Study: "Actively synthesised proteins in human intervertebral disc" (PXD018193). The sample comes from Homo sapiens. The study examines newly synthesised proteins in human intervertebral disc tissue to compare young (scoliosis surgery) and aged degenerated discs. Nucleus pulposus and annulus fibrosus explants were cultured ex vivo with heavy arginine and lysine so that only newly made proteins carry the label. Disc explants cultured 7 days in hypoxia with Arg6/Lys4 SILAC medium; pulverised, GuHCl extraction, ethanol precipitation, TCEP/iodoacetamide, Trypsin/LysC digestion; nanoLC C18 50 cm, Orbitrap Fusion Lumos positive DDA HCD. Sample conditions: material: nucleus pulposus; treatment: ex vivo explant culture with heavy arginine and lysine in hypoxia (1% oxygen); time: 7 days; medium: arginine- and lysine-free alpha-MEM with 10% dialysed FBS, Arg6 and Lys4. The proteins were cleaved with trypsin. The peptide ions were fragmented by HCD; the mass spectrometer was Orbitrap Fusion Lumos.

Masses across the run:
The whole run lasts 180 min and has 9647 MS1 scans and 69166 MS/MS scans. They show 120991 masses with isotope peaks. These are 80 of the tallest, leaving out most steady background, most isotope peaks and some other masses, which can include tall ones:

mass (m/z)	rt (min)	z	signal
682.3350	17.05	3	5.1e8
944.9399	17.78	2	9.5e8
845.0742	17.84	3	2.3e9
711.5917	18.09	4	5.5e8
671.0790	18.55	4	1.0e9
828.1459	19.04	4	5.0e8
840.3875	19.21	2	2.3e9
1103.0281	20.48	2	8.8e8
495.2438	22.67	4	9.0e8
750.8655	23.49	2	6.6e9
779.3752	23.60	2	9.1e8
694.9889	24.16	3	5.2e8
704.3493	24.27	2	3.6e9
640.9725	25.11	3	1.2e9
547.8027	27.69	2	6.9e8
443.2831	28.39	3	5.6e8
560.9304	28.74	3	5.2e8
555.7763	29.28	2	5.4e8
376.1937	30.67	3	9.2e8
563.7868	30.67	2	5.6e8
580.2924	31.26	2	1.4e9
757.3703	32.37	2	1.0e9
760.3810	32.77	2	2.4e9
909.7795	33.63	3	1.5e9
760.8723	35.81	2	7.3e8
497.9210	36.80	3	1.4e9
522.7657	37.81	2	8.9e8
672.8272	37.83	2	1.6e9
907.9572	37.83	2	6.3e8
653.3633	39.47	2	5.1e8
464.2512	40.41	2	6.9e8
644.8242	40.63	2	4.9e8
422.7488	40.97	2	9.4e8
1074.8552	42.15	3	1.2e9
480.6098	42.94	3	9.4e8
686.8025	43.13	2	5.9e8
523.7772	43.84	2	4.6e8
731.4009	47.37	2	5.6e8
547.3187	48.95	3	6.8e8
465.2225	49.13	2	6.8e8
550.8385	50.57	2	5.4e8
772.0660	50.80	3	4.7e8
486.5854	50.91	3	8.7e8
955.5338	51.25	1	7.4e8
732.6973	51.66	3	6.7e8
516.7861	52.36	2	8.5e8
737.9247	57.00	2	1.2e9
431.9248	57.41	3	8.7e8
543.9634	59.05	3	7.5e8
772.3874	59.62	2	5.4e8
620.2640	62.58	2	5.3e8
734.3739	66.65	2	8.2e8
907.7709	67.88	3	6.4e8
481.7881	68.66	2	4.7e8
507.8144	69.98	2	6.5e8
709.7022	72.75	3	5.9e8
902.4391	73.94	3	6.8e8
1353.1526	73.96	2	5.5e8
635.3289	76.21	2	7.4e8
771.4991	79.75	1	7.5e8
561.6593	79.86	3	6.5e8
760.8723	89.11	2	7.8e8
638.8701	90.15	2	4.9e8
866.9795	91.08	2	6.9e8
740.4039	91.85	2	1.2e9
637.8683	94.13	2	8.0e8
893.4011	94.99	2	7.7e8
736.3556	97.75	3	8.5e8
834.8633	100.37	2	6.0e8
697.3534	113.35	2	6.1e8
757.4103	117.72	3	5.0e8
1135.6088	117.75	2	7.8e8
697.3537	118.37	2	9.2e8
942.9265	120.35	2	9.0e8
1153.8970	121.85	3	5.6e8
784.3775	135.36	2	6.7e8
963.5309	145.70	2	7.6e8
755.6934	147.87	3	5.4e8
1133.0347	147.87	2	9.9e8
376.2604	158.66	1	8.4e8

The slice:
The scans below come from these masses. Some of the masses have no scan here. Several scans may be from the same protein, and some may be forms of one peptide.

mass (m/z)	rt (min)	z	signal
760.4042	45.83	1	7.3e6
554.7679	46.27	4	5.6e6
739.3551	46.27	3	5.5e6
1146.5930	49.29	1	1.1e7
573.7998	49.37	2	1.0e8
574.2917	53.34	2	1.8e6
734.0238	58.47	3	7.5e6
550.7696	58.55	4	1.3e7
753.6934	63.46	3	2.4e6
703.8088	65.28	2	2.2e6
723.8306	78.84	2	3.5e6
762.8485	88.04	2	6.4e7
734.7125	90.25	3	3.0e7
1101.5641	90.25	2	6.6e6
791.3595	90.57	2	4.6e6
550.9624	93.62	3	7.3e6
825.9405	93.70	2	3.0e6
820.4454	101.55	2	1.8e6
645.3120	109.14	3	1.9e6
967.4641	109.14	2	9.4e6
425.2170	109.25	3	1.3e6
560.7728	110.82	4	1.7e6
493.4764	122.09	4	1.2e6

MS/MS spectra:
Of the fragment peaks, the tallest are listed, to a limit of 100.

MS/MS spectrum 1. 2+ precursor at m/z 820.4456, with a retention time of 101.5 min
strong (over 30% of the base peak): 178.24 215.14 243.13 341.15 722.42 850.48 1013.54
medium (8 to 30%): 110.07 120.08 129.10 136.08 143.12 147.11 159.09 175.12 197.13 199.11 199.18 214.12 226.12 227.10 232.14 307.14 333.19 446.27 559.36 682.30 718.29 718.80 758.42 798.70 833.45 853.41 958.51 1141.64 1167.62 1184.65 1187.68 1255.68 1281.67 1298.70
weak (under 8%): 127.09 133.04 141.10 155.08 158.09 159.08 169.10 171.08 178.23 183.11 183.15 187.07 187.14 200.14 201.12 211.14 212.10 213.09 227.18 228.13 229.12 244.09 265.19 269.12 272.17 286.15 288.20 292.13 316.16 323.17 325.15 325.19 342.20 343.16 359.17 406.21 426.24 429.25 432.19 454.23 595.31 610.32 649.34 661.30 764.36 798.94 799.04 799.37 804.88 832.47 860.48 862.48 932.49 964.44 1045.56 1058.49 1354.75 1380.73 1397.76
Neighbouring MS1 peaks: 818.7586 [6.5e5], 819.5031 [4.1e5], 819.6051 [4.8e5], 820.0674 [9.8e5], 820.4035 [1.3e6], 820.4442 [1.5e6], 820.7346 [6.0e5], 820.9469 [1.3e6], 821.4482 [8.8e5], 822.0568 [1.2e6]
Labelled peaks: 136.08 -> imm(Y), 158.09 -> y(1)-NH3, 159.08 -> internal TG, 175.12 -> y(1), 199.18 -> internal LL-CO, 201.12 -> internal EV-CO, 214.12 -> internal VN, 215.14 -> a(2), 227.18 -> internal LL, 229.12 -> internal EV, 232.14 -> y(2), 243.13 -> b(2), 286.15 -> internal NK[Carbamyl], 292.13 -> internal YQ, 316.16 -> y(3)-NH3, 325.15 -> internal EVN-H2O, 333.19 -> y(3), 342.20 -> b(3), 343.16 -> internal EVN, 429.25 -> y(4)-NH3, 446.27 -> y(4), 559.36 -> y(5), 610.32 -> b(5)-NH3, 722.42 -> y(6), 832.47 -> y(7)-H2O, 833.45 -> y(7)-NH3, 850.48 -> y(7), 1013.54 -> y(8), 1167.62 -> y(9)-NH3, 1184.65 -> y(9), 1281.67 -> y(10)-NH3, 1298.70 -> y(10), 1380.73 -> y(11)-NH3, 1397.76 -> y(11)
Interpretation: LEVNK[Carbamyl]YQYLLTGR
Probability: 90%
Other candidates: none close
From: Metalloproteinase inhibitor 3 (TIMP3, P35625)

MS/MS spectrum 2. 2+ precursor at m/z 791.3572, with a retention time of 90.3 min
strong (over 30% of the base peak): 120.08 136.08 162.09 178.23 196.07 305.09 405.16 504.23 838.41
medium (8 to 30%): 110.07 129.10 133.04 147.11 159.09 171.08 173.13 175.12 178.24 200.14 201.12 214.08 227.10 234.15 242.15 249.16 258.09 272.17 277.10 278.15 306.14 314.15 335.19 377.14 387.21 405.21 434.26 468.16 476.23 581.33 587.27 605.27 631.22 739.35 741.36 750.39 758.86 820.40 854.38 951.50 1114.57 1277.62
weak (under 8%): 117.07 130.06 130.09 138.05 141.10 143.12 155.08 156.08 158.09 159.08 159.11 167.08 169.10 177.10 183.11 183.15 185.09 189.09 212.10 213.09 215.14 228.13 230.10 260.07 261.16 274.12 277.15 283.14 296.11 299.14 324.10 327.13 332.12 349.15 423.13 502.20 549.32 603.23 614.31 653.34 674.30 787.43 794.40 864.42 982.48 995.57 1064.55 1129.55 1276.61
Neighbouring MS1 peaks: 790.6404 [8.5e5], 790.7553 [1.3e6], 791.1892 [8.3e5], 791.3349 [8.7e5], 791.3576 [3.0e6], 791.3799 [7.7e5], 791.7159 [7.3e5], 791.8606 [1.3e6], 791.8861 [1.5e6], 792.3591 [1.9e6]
Labelled peaks: 117.07 -> a(1), 120.08 -> imm(F), 129.10 -> y(1)-H2O, 130.09 -> y(1)-NH3, 133.04 -> imm(C(cam)), 136.08 -> imm(Y), 147.11 -> y(1), 234.15 -> y(2), 277.10 -> a(2), 305.09 -> b(2), 335.19 -> y(3), 405.16 -> internal PC[Carbamidomethyl]F, 434.26 -> y(4), 468.16 -> b(3), 504.23 -> internal PC[Carbamidomethyl]FV, 581.33 -> y(5), 603.23 -> a(4), 605.27 -> internal PC[Carbamidomethyl]FVT, 631.22 -> b(4), 741.36 -> y(6), 820.40 -> y(7)-H2O, 838.41 -> y(7), 951.50 -> y(8), 1114.57 -> y(9), 1277.62 -> y(10)
Interpretation: [Carbamidomethyl]-SC[Carbamidomethyl]YYLPC[Carbamidomethyl]FVTSK
Probability: 85%
Other candidates: none close
From: Metalloproteinase inhibitor 3 (TIMP3, P35625)

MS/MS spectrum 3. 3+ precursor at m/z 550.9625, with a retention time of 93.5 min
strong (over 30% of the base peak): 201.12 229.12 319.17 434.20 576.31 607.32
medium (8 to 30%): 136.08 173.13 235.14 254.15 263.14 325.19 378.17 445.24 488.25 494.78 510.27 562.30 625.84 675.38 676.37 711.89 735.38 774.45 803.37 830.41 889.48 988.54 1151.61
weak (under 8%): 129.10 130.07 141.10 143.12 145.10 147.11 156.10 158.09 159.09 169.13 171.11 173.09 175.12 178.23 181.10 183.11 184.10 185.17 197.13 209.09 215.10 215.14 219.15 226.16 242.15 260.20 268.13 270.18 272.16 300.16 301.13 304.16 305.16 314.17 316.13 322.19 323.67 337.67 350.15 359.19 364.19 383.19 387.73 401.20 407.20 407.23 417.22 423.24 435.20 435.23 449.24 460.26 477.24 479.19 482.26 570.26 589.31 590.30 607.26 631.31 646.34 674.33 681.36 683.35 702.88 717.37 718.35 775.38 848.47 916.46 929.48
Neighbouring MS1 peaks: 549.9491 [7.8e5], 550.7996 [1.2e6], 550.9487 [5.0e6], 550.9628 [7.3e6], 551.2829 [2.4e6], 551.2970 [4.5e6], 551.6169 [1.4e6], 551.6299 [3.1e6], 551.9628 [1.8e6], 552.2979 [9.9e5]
Labelled peaks: 136.08 -> imm(Y), 145.10 -> internal AT-CO, 158.09 -> y(1)-NH3, 173.09 -> internal AT, 175.12 -> y(1), 201.12 -> a(2), 209.09 -> y(4)-NH3++, 215.10 -> internal VD, 229.12 -> b(2), 235.14 -> internal VY-CO, 263.14 -> internal VY, 272.16 -> a(3), 300.16 -> b(3), 314.17 -> internal VDV, 319.17 -> y(3), 364.19 -> internal TVY, 378.17 -> internal YVD, 383.19 -> b(4)-H2O, 387.73 -> y(7)++, 401.20 -> b(4), 434.20 -> y(4), 435.23 -> internal ATVY, 445.24 -> y(8)++, 477.24 -> internal VYVD, 482.26 -> b(5)-H2O, 494.78 -> y(9)++, 562.30 -> y(5), 576.31 -> y(10)++, 625.84 -> y(11)++, 675.38 -> y(6), 676.37 -> y(12)++, 702.88 -> y(13)-H2O++, 711.89 -> y(13)++, 774.45 -> y(7), 889.48 -> y(8), 988.54 -> y(9), 1151.61 -> y(10)
Interpretation: DLATVYVDVLKDSGR
Probability: 99%
Other candidates: none close
From: Apolipoprotein A-I (APOA1, P02647)

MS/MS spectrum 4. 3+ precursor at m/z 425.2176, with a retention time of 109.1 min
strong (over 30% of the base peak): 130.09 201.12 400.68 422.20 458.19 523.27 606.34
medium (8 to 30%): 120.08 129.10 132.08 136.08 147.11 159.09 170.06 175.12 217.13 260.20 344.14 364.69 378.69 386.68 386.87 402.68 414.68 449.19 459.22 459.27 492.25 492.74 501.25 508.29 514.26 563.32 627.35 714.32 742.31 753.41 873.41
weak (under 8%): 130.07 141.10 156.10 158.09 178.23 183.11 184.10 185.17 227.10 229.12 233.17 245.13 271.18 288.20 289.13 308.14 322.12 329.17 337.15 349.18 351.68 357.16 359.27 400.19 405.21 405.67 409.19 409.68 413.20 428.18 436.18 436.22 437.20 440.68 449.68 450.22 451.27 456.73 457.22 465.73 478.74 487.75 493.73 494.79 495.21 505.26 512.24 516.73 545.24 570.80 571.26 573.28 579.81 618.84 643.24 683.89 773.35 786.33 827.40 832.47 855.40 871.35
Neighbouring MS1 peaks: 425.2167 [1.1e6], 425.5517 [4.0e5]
Against scan 3, this peptide measures about 377.23 Da lighter. Shared peaks include that scan's b(2). Shifted by that mass, divided by the ion's charge: that scan's y(8) to 512.24 (y(4) here), y(12)++ to 487.75 (y(8)++ here), y(13)++ to 523.27 (y(9)++ here).
Labelled peaks: 129.10 -> y(1)-H2O, 130.09 -> y(1)-NH3, 136.08 -> imm(Y), 147.11 -> y(1), 201.12 -> a(2), 229.12 -> b(2), 260.20 -> y(2), 349.18 -> y(9)+++, 359.27 -> y(3), 378.69 -> y(6)-H2O++, 386.87 -> y(10)+++, 478.74 -> y(8)-H2O++, 487.75 -> y(8)++, 495.21 -> y(4)-NH3, 512.24 -> y(4), 514.26 -> y(9)-H2O++, 523.27 -> y(9)++, 570.80 -> y(10)-H2O++, 579.81 -> y(10)++
Interpretation: DLATVYVDVLK plus a calcium ion in place of two protons (+37.947 Da), site not determined
Probability: 90%
Other candidates: none close
From: Apolipoprotein A-I (APOA1, P02647)

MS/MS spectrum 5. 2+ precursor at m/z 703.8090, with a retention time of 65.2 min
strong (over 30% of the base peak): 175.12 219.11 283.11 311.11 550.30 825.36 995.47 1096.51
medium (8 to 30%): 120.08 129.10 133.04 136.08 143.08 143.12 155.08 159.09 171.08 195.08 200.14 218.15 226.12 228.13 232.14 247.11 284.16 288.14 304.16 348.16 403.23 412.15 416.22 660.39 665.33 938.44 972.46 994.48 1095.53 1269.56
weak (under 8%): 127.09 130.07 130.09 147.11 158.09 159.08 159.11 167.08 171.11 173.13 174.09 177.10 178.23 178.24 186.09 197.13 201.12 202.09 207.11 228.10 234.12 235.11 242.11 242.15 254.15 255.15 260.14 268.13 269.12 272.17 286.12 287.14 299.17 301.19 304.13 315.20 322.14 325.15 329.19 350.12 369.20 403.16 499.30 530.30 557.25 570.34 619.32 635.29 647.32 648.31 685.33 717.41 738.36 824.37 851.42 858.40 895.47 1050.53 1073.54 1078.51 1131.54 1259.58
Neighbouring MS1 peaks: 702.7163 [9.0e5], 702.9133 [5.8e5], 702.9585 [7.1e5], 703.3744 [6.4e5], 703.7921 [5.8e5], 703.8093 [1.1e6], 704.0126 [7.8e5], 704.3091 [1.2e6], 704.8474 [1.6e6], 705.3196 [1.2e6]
Labelled peaks: 120.08 -> imm(F), 133.04 -> imm(C(cam)), 136.08 -> imm(Y), 143.12 -> internal GL-CO, 158.09 -> y(1)-NH3, 159.08 -> internal TG, 171.11 -> internal GL, 175.12 -> y(1), 247.11 -> b(2)-CH4SO, 283.11 -> a(2), 287.14 -> y(2)-NH3, 304.13 -> internal YTG-H2O, 304.16 -> y(2), 311.11 -> b(2), 322.14 -> internal YTG, 348.16 -> b(3)-CH4SO, 403.23 -> y(3), 412.15 -> b(3), 550.30 -> y(4), 647.32 -> y(5)-H2O, 648.31 -> y(5)-NH3, 665.33 -> y(5), 825.36 -> y(6), 938.44 -> y(7), 995.47 -> y(8), 1078.51 -> y(9)-H2O, 1096.51 -> y(9), 1259.58 -> y(10)
Interpretation: M[Oxidation]YTGLC[Carbamidomethyl]N[Deamidated]FVER
Probability: 99%
Other candidates: none close
From: Metalloproteinase inhibitor 3 (TIMP3, P35625)

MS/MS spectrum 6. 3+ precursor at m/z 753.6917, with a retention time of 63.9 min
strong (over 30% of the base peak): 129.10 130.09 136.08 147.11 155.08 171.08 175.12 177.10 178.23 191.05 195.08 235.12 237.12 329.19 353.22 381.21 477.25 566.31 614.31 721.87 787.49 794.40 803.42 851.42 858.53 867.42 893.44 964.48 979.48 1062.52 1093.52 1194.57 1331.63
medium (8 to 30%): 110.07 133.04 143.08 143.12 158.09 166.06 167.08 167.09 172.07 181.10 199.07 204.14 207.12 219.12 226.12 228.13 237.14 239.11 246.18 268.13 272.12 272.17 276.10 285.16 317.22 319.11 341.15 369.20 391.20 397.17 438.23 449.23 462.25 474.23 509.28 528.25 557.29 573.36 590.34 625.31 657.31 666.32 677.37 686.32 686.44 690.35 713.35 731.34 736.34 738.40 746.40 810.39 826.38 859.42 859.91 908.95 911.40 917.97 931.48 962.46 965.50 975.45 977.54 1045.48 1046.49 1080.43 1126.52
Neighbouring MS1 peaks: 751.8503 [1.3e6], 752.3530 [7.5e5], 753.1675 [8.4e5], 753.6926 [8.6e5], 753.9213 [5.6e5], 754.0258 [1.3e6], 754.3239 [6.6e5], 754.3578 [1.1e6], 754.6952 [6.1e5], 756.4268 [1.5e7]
Labelled peaks: 110.07 -> imm(H), 129.10 -> y(1)-H2O, 130.09 -> y(1)-NH3, 133.04 -> imm(C(cam)), 136.08 -> imm(Y), 147.11 -> y(1), 191.05 -> b(1), 317.22 -> y(3), 391.20 -> internal VQY, 397.17 -> a(3), 462.25 -> internal PHVQ, 474.23 -> y(9)-NH3++, 477.25 -> y(4), 590.34 -> y(5), 625.31 -> internal PHVQY, 657.31 -> y(12)-H2O++, 666.32 -> y(12)++, 677.37 -> y(6), 690.35 -> y(18)+++, 738.40 -> internal PHVQYI, 859.42 -> y(15)-H2O++, 859.91 -> y(15)-NH3++, 893.44 -> y(8), 908.95 -> y(16)-H2O++, 911.40 -> b(7)-NH3, 964.48 -> y(9), 1093.52 -> y(10), 1194.57 -> y(11), 1331.63 -> y(12)
Interpretation: [Carbamyl]-M[Oxidation]PHVQYIHTEASESLC[Carbamidomethyl]GLK
Probability: 90%
Other candidates: none close
From: Metalloproteinase inhibitor 3 (TIMP3, P35625)

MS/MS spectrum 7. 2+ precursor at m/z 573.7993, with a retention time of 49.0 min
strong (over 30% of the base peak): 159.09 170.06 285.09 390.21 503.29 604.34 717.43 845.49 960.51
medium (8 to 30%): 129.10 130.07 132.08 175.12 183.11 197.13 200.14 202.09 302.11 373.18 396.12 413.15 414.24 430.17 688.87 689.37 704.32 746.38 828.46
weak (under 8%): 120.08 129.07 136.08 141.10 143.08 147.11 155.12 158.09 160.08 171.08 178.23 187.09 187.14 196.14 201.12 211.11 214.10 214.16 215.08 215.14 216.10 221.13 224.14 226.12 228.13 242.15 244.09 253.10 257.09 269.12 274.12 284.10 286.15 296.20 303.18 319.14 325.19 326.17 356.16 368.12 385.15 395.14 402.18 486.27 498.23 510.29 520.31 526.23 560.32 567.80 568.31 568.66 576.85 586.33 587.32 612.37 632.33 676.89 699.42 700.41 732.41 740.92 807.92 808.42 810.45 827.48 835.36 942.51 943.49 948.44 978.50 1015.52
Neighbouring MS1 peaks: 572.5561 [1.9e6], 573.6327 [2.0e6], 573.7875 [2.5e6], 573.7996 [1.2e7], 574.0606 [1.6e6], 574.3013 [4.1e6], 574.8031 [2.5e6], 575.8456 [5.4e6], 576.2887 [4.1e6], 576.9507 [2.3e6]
Labelled peaks: 158.09 -> y(1)-NH3, 159.09 -> imm(W), 175.12 -> y(1), 183.11 -> internal LS-H2O, 187.14 -> internal LT-CO, 197.13 -> internal LT-H2O, 201.12 -> internal LS, 214.16 -> internal QL-CO, 215.14 -> internal LT, 216.10 -> internal SQ, 242.15 -> internal QL, 244.09 -> internal DQ, 274.12 -> a(2), 284.10 -> b(2)-H2O, 286.15 -> y(2)-NH3, 302.11 -> b(2), 303.18 -> y(2), 373.18 -> y(3)-NH3, 390.21 -> y(3), 402.18 -> a(3), 413.15 -> b(3)-NH3, 414.24 -> y(7)-H2O++, 430.17 -> b(3), 486.27 -> y(4)-NH3, 503.29 -> y(4), 526.23 -> b(4)-NH3, 586.33 -> y(5)-H2O, 587.32 -> y(5)-NH3, 604.34 -> y(5), 699.42 -> y(6)-H2O, 717.43 -> y(6), 827.48 -> y(7)-H2O, 828.46 -> y(7)-NH3, 845.49 -> y(7), 942.51 -> y(8)-H2O, 943.49 -> y(8)-NH3, 960.51 -> y(8)
Interpretation: WDQLTLSQR
Probability: 99%
Other candidates: none close
From: Metalloproteinase inhibitor 3 (TIMP3, P35625)

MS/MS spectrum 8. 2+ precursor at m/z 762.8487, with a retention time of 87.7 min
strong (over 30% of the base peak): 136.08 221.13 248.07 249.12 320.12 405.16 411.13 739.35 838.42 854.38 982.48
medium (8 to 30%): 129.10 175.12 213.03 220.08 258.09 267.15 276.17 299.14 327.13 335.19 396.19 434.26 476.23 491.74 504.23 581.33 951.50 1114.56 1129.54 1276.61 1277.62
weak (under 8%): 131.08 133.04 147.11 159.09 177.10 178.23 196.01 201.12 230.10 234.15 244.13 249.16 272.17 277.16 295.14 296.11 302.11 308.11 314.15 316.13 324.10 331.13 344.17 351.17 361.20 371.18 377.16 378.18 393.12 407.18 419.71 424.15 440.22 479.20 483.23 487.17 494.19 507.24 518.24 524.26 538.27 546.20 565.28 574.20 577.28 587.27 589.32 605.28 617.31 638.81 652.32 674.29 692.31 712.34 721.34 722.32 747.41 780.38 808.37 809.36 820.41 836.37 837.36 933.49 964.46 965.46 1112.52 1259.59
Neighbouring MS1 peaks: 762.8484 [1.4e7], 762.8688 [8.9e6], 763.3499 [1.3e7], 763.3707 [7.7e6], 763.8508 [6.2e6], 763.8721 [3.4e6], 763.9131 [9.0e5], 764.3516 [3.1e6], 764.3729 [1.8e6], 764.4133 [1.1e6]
Relative to scan 2, this peptide measures about 57.02 Da lighter. The peaks in common include that scan's y(2), y(3), y(4), y(5), y(7), y(8), y(9) and y(10). Shifted by that mass: that scan's b(2) to 248.07, b(3) to 411.13, b(4) to 574.20.
Labelled peaks: 129.10 -> y(1)-H2O, 133.04 -> imm(C(cam)), 136.08 -> imm(Y), 147.11 -> y(1), 220.08 -> a(2), 234.15 -> y(2), 248.07 -> b(2), 335.19 -> y(3), 371.18 -> internal LPC[Carbamidomethyl], 393.12 -> b(3)-H2O, 405.16 -> internal PC[Carbamidomethyl]F, 407.18 -> internal C[Carbamidomethyl]FV, 411.13 -> b(3), 419.71 -> y(7)++, 434.26 -> y(4), 440.22 -> internal YYL, 487.17 -> internal C[Carbamidomethyl]YY, 504.23 -> internal PC[Carbamidomethyl]FV, 518.24 -> internal LPC[Carbamidomethyl]F, 546.20 -> a(4), 574.20 -> b(4), 581.33 -> y(5), 605.28 -> internal PC[Carbamidomethyl]FVT, 692.31 -> internal PC[Carbamidomethyl]FVTS, 820.41 -> y(7)-H2O, 838.42 -> y(7), 933.49 -> y(8)-H2O, 951.50 -> y(8), 1114.56 -> y(9), 1277.62 -> y(10)
Interpretation: SC[Carbamidomethyl]YYLPC[Carbamidomethyl]FVTSK
Probability: 99%
Other candidates: none close
From: Metalloproteinase inhibitor 3 (TIMP3, P35625)
Probable co-eluting peptide: TFFFKDSQYWR/2 at m/z 762.87, with 175.12 -> y(1), 249.12 -> b(2), 361.20 -> y(2), 396.19 -> b(3), 524.26 -> y(3), 652.32 -> y(4), 739.35 -> y(5), 854.38 -> y(6), 982.48 -> y(7), 1129.54 -> y(8), 1276.61 -> y(9)

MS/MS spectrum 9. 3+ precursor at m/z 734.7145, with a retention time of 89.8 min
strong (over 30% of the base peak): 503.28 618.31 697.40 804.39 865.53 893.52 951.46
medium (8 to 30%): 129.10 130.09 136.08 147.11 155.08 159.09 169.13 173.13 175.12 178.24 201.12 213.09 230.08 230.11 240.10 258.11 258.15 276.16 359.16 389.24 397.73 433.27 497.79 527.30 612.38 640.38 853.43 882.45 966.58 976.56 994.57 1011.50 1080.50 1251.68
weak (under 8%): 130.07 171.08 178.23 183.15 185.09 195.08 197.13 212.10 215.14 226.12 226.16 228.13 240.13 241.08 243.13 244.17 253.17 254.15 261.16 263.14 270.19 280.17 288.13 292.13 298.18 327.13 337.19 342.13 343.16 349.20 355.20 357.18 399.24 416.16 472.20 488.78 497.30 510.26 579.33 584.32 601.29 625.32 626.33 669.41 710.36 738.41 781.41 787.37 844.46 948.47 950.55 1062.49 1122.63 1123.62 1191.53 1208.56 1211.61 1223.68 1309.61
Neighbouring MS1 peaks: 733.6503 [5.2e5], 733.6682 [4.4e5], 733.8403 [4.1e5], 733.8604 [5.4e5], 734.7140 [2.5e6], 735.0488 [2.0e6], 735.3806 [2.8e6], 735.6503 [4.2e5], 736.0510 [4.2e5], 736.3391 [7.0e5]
Labelled peaks: 129.10 -> y(1)-H2O, 130.09 -> y(1)-NH3, 147.11 -> y(1), 155.08 -> internal GP, 159.09 -> imm(W), 169.13 -> internal PV-CO, 173.13 -> internal VT-CO, 197.13 -> internal PV, 201.12 -> internal VT, 212.10 -> internal TQ-H2O, 215.14 -> internal LE-CO, 228.13 -> internal NL, 230.08 -> internal DN, 230.11 -> internal TQ, 240.10 -> internal EQ-H2O, 243.13 -> internal LE, 253.17 -> b(2)-NH3, 254.15 -> internal GPV, 258.11 -> internal EQ, 258.15 -> y(2)-H2O, 270.19 -> b(2), 276.16 -> y(2), 280.17 -> internal PVT-H2O, 298.18 -> internal PVT, 343.16 -> internal DNL, 349.20 -> b(6)++, 355.20 -> internal GPVT, 357.18 -> internal NLE, 359.16 -> internal TQE, 389.24 -> y(3), 397.73 -> b(7)++, 399.24 -> b(3), 416.16 -> internal WDN, 472.20 -> internal DNLE, 488.78 -> b(9)-H2O++, 497.79 -> b(9)++, 503.28 -> y(4), 510.26 -> b(4)-NH3, 527.30 -> b(4), 601.29 -> y(5)-NH3, 612.38 -> a(5), 618.31 -> y(5), 626.33 -> b(11)++, 640.38 -> b(5), 669.41 -> a(6), 697.40 -> b(6), 787.37 -> y(6)-NH3, 804.39 -> y(6), 865.53 -> a(8), 893.52 -> b(8), 951.46 -> y(7), 976.56 -> b(9)-H2O, 994.57 -> b(9), 1062.49 -> y(8)-H2O, 1080.50 -> y(8), 1122.63 -> b(10), 1191.53 -> y(9)-NH3, 1208.56 -> y(9), 1223.68 -> a(11), 1251.68 -> b(11), 1309.61 -> y(10)
Interpretation: LREQLGPVTQEFWDNLEK
Probability: 99%
Other candidates: none close
From: Apolipoprotein A-I (APOA1, P02647)

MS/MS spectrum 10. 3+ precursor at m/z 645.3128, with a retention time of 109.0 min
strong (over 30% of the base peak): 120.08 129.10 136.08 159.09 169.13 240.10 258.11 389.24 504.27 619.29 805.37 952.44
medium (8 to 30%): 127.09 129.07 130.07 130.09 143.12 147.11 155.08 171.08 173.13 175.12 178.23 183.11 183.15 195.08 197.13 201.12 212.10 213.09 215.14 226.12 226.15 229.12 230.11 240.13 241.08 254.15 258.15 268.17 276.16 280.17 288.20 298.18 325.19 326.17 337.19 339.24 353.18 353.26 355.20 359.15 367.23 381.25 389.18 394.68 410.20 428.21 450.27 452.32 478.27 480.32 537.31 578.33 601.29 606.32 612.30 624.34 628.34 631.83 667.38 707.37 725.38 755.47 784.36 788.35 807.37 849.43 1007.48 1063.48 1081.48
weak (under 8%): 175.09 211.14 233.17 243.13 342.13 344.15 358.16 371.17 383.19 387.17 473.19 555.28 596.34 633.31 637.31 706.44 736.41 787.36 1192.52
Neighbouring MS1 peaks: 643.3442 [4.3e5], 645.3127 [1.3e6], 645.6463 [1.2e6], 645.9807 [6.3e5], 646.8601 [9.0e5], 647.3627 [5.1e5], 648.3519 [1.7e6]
Against scan 9, the neutral mass is about 268.21 Da lighter. The peaks in common include scan 9's y(1), y(2) and y(3).
Labelled peaks: 120.08 -> imm(F), 127.09 -> internal GP-CO, 129.10 -> y(1)-H2O, 130.09 -> y(1)-NH3, 147.11 -> y(1), 155.08 -> internal GP, 159.09 -> imm(W), 169.13 -> internal PV-CO, 173.13 -> internal VT-CO, 183.11 -> internal VT-H2O, 197.13 -> internal PV, 201.12 -> internal VT, 215.14 -> internal LE-CO, 229.12 -> internal N[Deamidated]L, 230.11 -> a(2), 240.10 -> b(2)-H2O, 241.08 -> b(2)-NH3, 243.13 -> internal LE, 254.15 -> internal GPV, 258.11 -> b(2), 258.15 -> y(2)-H2O, 268.17 -> internal LGP, 276.16 -> y(2), 280.17 -> internal PVT-H2O, 298.18 -> internal PVT, 344.15 -> internal DN[Deamidated]L, 353.18 -> b(3)-H2O, 355.20 -> internal GPVT, 358.16 -> internal N[Deamidated]LE, 359.15 -> internal TQE, 367.23 -> internal LGPV, 389.24 -> y(3), 394.68 -> y(6)-NH3++, 410.20 -> b(4)-H2O, 428.21 -> b(4), 473.19 -> internal DN[Deamidated]LE, 504.27 -> y(4), 555.28 -> internal PVTQE, 596.34 -> a(6), 601.29 -> y(5)-H2O, 606.32 -> b(6)-H2O, 619.29 -> y(5), 624.34 -> b(6), 707.37 -> b(7)-H2O, 725.38 -> b(7), 787.36 -> y(6)-H2O, 788.35 -> y(6)-NH3, 805.37 -> y(6), 952.44 -> y(7), 1063.48 -> y(8)-H2O, 1081.48 -> y(8), 1192.52 -> y(9)-NH3
Interpretation: EQLGPVTQEFWDN[Deamidated]LEK
Probability: 99%
Other candidates: none close
From: Apolipoprotein A-I (APOA1, P02647)

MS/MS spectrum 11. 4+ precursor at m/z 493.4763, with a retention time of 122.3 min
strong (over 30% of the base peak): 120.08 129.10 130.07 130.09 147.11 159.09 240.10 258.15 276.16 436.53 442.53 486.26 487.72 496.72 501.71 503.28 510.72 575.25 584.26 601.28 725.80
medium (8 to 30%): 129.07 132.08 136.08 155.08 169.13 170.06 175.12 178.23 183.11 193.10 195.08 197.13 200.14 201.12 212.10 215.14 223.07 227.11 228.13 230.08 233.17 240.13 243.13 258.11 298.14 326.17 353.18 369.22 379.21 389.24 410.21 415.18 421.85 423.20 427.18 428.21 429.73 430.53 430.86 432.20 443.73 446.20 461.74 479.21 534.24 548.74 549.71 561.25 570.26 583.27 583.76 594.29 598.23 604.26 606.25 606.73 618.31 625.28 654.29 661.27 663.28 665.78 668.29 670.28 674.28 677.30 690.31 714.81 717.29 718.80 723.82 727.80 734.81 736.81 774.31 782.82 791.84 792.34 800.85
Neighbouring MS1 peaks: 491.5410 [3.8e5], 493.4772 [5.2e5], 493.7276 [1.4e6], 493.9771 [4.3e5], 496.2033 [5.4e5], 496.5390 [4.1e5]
Relative to scan 10, the neutral mass is about 36.96 Da heavier. The peaks in common include scan 10's b(2), b(4), y(1), y(2) and y(3).
Labelled peaks: 120.08 -> imm(F), 129.10 -> y(1)-H2O, 130.09 -> y(1)-NH3, 147.11 -> y(1), 159.09 -> imm(W), 240.10 -> b(2)-H2O, 258.11 -> b(2), 258.15 -> y(2)-H2O, 276.16 -> y(2), 353.18 -> b(3)-H2O, 389.24 -> y(3), 410.21 -> b(4)-H2O, 428.21 -> b(4), 486.26 -> y(4)-NH3, 503.28 -> y(4), 601.28 -> y(5)-NH3, 618.31 -> y(5), 674.28 -> y(10)++, 714.81 -> y(11)-H2O++, 723.82 -> y(11)++, 792.34 -> y(13)-NH3++, 800.85 -> y(13)++
Interpretation: EQLGPVTQEFWDNLEK, carrying a calcium ion in place of two protons (+37.947 Da) at an undetermined site
Probability: 90%
Other candidates: none close
From: Apolipoprotein A-I (APOA1, P02647)

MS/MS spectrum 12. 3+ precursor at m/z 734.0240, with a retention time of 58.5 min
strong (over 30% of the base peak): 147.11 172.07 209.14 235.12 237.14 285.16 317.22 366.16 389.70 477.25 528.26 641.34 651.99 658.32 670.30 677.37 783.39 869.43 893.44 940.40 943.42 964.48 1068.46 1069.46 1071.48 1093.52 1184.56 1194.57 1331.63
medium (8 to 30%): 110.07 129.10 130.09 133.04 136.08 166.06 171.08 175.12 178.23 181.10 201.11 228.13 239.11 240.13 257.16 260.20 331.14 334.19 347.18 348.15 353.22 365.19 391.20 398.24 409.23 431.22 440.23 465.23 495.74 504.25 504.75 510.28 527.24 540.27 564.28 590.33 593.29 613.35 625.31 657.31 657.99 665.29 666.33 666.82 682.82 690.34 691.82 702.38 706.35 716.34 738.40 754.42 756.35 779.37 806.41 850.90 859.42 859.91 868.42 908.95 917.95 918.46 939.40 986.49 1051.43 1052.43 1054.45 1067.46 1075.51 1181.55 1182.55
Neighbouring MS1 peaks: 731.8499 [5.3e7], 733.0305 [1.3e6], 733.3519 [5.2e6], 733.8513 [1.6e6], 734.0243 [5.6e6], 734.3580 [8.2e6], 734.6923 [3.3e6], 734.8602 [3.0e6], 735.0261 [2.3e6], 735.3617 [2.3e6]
Compared with scan 6, the neutral mass is about 59.00 Da lighter. Shared peaks include that scan's y(5), y(6), y(8), y(9), y(10), y(11), y(12) and y(18)+++.
Labelled peaks: 110.07 -> imm(H), 129.10 -> y(1)-H2O, 130.09 -> y(1)-NH3, 133.04 -> imm(C(cam)), 136.08 -> imm(Y), 147.11 -> y(1), 201.11 -> a(2), 260.20 -> y(2), 317.22 -> y(3), 331.14 -> internal LC[Carbamidomethyl]G, 334.19 -> internal PHV, 348.15 -> b(3)-H2O, 365.19 -> internal HVQ, 366.16 -> b(3), 391.20 -> internal VQY, 465.23 -> b(4), 477.25 -> y(4), 528.26 -> internal HVQY, 590.33 -> y(5), 593.29 -> b(5), 625.31 -> internal PHVQY, 657.31 -> y(12)-H2O++, 657.99 -> y(17)+++, 658.32 -> y(17)+++ isotope, 677.37 -> y(6), 690.34 -> y(18)+++, 738.40 -> internal PHVQYI, 756.35 -> b(6), 806.41 -> y(7), 859.42 -> y(15)-H2O++, 859.91 -> y(15)-NH3++, 868.42 -> y(15)++, 869.43 -> b(7), 893.44 -> y(8), 908.95 -> y(16)-H2O++, 917.95 -> y(16)++, 918.46 -> y(16)++ isotope, 964.48 -> y(9), 986.49 -> y(17)++, 1075.51 -> y(10)-H2O, 1093.52 -> y(10), 1194.57 -> y(11), 1331.63 -> y(12)
Interpretation: MPHVQYIHTEASESLC[Carbamidomethyl]GLK
Probability: 99%
Other candidates: none close
From: Metalloproteinase inhibitor 3 (TIMP3, P35625)

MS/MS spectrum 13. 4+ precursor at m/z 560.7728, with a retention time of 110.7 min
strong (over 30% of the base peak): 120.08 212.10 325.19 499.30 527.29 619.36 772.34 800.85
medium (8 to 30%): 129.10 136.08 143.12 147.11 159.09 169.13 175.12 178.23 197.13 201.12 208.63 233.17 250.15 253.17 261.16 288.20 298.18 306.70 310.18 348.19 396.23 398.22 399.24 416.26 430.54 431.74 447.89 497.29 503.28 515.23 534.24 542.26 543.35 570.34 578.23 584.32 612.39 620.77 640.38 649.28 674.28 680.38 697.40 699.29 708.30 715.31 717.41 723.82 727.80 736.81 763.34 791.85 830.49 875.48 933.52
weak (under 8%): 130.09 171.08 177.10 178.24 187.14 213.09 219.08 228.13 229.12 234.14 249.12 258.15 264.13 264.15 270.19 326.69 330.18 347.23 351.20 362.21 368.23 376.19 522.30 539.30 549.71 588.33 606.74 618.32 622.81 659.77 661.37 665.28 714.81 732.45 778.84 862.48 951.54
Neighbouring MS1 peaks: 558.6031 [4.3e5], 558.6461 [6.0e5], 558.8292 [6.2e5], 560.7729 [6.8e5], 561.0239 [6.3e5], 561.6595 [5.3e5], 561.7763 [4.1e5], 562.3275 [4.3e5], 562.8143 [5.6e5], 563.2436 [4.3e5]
Against scan 9, the neutral mass is about 37.94 Da heavier. Shared peaks include scan 9's b(2), b(3), b(4), b(5), b(6), y(1), y(4) and y(5).
Labelled peaks: 120.08 -> imm(F), 129.10 -> y(1)-H2O, 130.09 -> y(1)-NH3, 147.11 -> y(1), 159.09 -> imm(W), 253.17 -> b(2)-NH3, 258.15 -> y(2)-H2O, 264.15 -> b(4)++, 270.19 -> b(2), 396.23 -> internal QLGP, 399.24 -> b(3), 499.30 -> a(4), 503.28 -> y(4), 527.29 -> b(4), 612.39 -> a(5), 618.32 -> y(5), 640.38 -> b(5), 665.28 -> y(10)-H2O++, 674.28 -> y(10)++, 680.38 -> b(6)-NH3, 697.40 -> b(6), 714.81 -> y(11)-H2O++, 715.31 -> y(11)-NH3++, 723.82 -> y(11)++, 763.34 -> y(12)-H2O++, 772.34 -> y(12)++, 791.85 -> y(13)-H2O++, 800.85 -> y(13)++
Interpretation: LREQLGPVTQEFWDNLEK + a calcium ion in place of two protons (+37.947 Da) (site open)
Probability: 90%
Other candidates: none close
From: Apolipoprotein A-I (APOA1, P02647)

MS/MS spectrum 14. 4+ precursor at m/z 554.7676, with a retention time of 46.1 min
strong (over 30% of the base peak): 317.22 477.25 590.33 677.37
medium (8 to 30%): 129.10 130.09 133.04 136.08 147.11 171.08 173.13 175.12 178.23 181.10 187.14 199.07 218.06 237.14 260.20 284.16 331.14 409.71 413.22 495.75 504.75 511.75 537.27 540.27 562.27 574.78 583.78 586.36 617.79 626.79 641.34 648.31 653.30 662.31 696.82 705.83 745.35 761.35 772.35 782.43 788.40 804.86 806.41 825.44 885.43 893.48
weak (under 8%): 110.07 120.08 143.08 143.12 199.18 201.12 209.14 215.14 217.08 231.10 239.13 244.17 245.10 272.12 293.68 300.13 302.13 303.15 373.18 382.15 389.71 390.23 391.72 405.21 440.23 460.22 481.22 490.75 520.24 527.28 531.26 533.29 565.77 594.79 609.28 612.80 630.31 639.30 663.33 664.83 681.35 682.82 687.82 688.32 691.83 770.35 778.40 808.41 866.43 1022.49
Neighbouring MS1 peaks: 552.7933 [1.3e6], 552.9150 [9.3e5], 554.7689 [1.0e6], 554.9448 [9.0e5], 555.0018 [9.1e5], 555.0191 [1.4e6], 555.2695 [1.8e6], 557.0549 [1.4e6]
Relative to scan 12, the neutral mass is about 15.99 Da heavier. Recurring here: that scan's y(1), y(2), y(3), y(4), y(5), y(6) and y(7). Moved by the same mass: scan 12's b(3) to 382.15, b(4) to 481.22, b(5) to 609.28, b(6) to 772.35, b(7) to 885.43.
Labelled peaks: 110.07 -> imm(H), 129.10 -> y(1)-H2O, 130.09 -> y(1)-NH3, 133.04 -> imm(C(cam)), 136.08 -> imm(Y), 147.11 -> y(1), 173.13 -> internal SL-CO, 181.10 -> b(2)-CH4SO, 199.07 -> internal SE-H2O, 201.12 -> internal SL, 209.14 -> internal HV-CO, 217.08 -> internal SE, 218.06 -> internal C[Carbamidomethyl]G, 231.10 -> internal TE, 237.14 -> internal HV, 239.13 -> y(4)++, 245.10 -> b(2), 260.20 -> y(2), 302.13 -> internal TEA, 317.22 -> y(3), 331.14 -> internal LC[Carbamidomethyl]G, 382.15 -> b(3), 460.22 -> y(4)-NH3, 477.25 -> y(4), 481.22 -> b(4), 511.75 -> b(8)++, 562.27 -> b(9)++, 590.33 -> y(5), 609.28 -> b(5), 617.79 -> b(10)-H2O++, 626.79 -> b(10)++, 653.30 -> b(11)-H2O++, 662.31 -> b(11)++, 677.37 -> y(6), 696.82 -> b(12)-H2O++, 705.83 -> b(12)++, 761.35 -> b(13)-H2O++, 770.35 -> b(13)++, 772.35 -> b(6), 788.40 -> y(7)-H2O, 804.86 -> b(14)-H2O++, 806.41 -> y(7), 885.43 -> b(7), 1022.49 -> b(8)
Interpretation: M[Oxidation]PHVQYIHTEASESLC[Carbamidomethyl]GLK
Probability: 99%
Other candidates: none close
From: Metalloproteinase inhibitor 3 (TIMP3, P35625)

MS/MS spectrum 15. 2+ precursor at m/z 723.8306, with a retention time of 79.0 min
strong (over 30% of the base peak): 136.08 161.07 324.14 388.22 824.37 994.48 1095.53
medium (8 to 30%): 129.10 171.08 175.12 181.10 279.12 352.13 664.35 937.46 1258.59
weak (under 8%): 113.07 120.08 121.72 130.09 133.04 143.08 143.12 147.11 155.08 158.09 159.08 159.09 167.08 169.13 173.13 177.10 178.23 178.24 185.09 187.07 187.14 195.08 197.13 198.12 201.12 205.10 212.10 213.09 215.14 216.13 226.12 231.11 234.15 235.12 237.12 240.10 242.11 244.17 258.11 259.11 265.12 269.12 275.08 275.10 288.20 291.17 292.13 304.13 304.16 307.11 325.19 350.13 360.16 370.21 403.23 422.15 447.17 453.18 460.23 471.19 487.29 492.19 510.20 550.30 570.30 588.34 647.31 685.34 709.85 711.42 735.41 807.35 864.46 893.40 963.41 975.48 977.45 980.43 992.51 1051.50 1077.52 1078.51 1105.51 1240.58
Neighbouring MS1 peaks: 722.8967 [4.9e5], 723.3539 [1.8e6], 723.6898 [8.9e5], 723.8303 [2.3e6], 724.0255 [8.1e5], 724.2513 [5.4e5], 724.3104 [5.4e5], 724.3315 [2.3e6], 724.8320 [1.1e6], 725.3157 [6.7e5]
Against scan 5, this peptide measures about 40.04 Da heavier. Recurring here: scan 5's y(1), y(2), y(3) and y(4).
Labelled peaks: 120.08 -> imm(F), 133.04 -> imm(C(cam)), 136.08 -> imm(Y), 158.09 -> y(1)-NH3, 159.08 -> internal TG, 161.07 -> a(1), 175.12 -> y(1), 237.12 -> internal YT-CO, 265.12 -> internal YT, 275.08 -> internal C[Carbamidomethyl]N, 304.16 -> y(2), 324.14 -> a(2), 352.13 -> b(2), 403.23 -> y(3), 422.15 -> internal C[Carbamidomethyl]NF, 453.18 -> b(3), 460.23 -> y(7)-H2O++, 492.19 -> b(4)-H2O, 510.20 -> b(4), 550.30 -> y(4), 647.31 -> y(5)-NH3, 664.35 -> y(5), 807.35 -> y(6)-NH3, 824.37 -> y(6), 937.46 -> y(7), 977.45 -> y(8)-NH3, 994.48 -> y(8), 1077.52 -> y(9)-H2O, 1078.51 -> y(9)-NH3, 1095.53 -> y(9), 1240.58 -> y(10)-H2O, 1258.59 -> y(10)
Interpretation: [Carbamidomethyl]-MYTGLC[Carbamidomethyl]NFVER
Probability: 80%
Other candidates: M[Carbamidomethyl]YTGLC[Carbamidomethyl]NFVER (prob. 10%)
Same sequence; the site is what is uncertain.
From: Metalloproteinase inhibitor 3 (TIMP3, P35625)

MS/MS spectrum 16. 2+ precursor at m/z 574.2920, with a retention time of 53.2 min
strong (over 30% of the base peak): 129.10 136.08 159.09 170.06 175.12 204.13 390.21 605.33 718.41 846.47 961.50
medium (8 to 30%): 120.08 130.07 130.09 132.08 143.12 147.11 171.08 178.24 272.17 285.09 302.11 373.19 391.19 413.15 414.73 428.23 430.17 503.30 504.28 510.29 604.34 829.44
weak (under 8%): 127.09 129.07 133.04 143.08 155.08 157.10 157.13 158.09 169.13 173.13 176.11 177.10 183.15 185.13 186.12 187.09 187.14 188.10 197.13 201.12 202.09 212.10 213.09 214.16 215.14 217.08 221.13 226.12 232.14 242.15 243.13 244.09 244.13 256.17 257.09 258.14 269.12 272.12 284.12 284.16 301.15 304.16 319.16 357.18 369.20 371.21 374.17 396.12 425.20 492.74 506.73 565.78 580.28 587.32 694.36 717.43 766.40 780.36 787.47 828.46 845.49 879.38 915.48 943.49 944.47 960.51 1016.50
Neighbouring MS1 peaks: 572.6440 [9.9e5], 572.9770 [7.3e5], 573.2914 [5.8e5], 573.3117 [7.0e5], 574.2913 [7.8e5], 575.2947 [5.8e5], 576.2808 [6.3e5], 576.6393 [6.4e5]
Against scan 7, the neutral mass is about 0.99 Da heavier. The peaks in common include that scan's b(2), b(3) and y(1). Moved by the same mass: that scan's y(2) to 304.16, y(3) to 391.19, y(4) to 504.28, y(5) to 605.33, y(6) to 718.41.
Labelled peaks: 158.09 -> y(1)-NH3, 159.09 -> imm(W), 173.13 -> internal LS-CO, 175.12 -> y(1), 187.14 -> internal LT-CO, 197.13 -> internal LT-H2O, 201.12 -> internal LS, 214.16 -> internal QL-CO, 215.14 -> internal LT, 217.08 -> internal SQ[Deamidated], 242.15 -> internal QL, 244.09 -> internal DQ, 244.13 -> y(4)-NH3++, 302.11 -> b(2), 304.16 -> y(2), 357.18 -> internal DQL, 373.19 -> y(3)-H2O, 374.17 -> y(3)-NH3, 391.19 -> y(3), 413.15 -> b(3)-NH3, 414.73 -> y(7)-H2O++, 430.17 -> b(3), 504.28 -> y(4), 565.78 -> p-NH3++, 587.32 -> y(5)-H2O, 605.33 -> y(5), 718.41 -> y(6), 828.46 -> y(7)-H2O, 829.44 -> y(7)-NH3, 846.47 -> y(7), 943.49 -> y(8)-H2O, 944.47 -> y(8)-NH3, 961.50 -> y(8)
Interpretation: WDQLTLSQ[Deamidated]R
Probability: 99%
Other candidates: none close
From: Metalloproteinase inhibitor 3 (TIMP3, P35625)

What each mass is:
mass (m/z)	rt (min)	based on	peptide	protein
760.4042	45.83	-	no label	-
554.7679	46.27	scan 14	M[Oxidation]PHVQYIHTEASESLC[Carbamidomethyl]GLK	TIMP3
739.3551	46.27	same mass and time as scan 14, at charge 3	M[Oxidation]PHVQYIHTEASESLC[Carbamidomethyl]GLK	TIMP3
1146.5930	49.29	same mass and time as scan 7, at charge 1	WDQLTLSQR	TIMP3
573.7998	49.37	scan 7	WDQLTLSQR	TIMP3
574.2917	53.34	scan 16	WDQLTLSQ[Deamidated]R	TIMP3
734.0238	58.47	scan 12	MPHVQYIHTEASESLC[Carbamidomethyl]GLK	TIMP3
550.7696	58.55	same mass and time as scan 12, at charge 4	MPHVQYIHTEASESLC[Carbamidomethyl]GLK	TIMP3
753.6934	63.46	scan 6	[Carbamyl]-M[Oxidation]PHVQYIHTEASESLC[Carbamidomethyl]GLK	TIMP3
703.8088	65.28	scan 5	M[Oxidation]YTGLC[Carbamidomethyl]N[Deamidated]FVER	TIMP3
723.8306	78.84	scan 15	[Carbamidomethyl]-MYTGLC[Carbamidomethyl]NFVER (site uncertain)	TIMP3
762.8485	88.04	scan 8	SC[Carbamidomethyl]YYLPC[Carbamidomethyl]FVTSK	TIMP3
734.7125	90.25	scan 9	LREQLGPVTQEFWDNLEK	APOA1
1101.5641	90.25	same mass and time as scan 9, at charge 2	LREQLGPVTQEFWDNLEK	APOA1
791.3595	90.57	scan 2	[Carbamidomethyl]-SC[Carbamidomethyl]YYLPC[Carbamidomethyl]FVTSK	TIMP3
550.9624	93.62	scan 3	DLATVYVDVLKDSGR	APOA1
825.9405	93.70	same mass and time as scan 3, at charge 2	DLATVYVDVLKDSGR	APOA1
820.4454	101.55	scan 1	LEVNK[Carbamyl]YQYLLTGR	TIMP3
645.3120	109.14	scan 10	EQLGPVTQEFWDN[Deamidated]LEK	APOA1
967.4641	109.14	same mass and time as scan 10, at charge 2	EQLGPVTQEFWDN[Deamidated]LEK	APOA1
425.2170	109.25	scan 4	DLATVYVDVLK with a calcium ion in place of two protons (+37.947 Da); the site is not settled	APOA1
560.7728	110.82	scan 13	LREQLGPVTQEFWDNLEK plus a calcium ion in place of two protons (+37.947 Da), site not determined	APOA1
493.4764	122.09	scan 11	EQLGPVTQEFWDNLEK with a calcium ion in place of two protons (+37.947 Da) (unlocalised)	APOA1

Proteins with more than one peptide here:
- Scans 1, 2, 5, 6, 7, 8, 12, 14, 15 and 16: 5 peptides of Metalloproteinase inhibitor 3 (TIMP3, P35625). These scans cover residues 76-107, 113-132 and 149-160 of its 211 residues.
- Scans 3, 4, 9, 10, 11 and 13: 4 peptides of Apolipoprotein A-I (APOA1, P02647). These scans cover residues 37-51 and 84-101 of its 267 residues.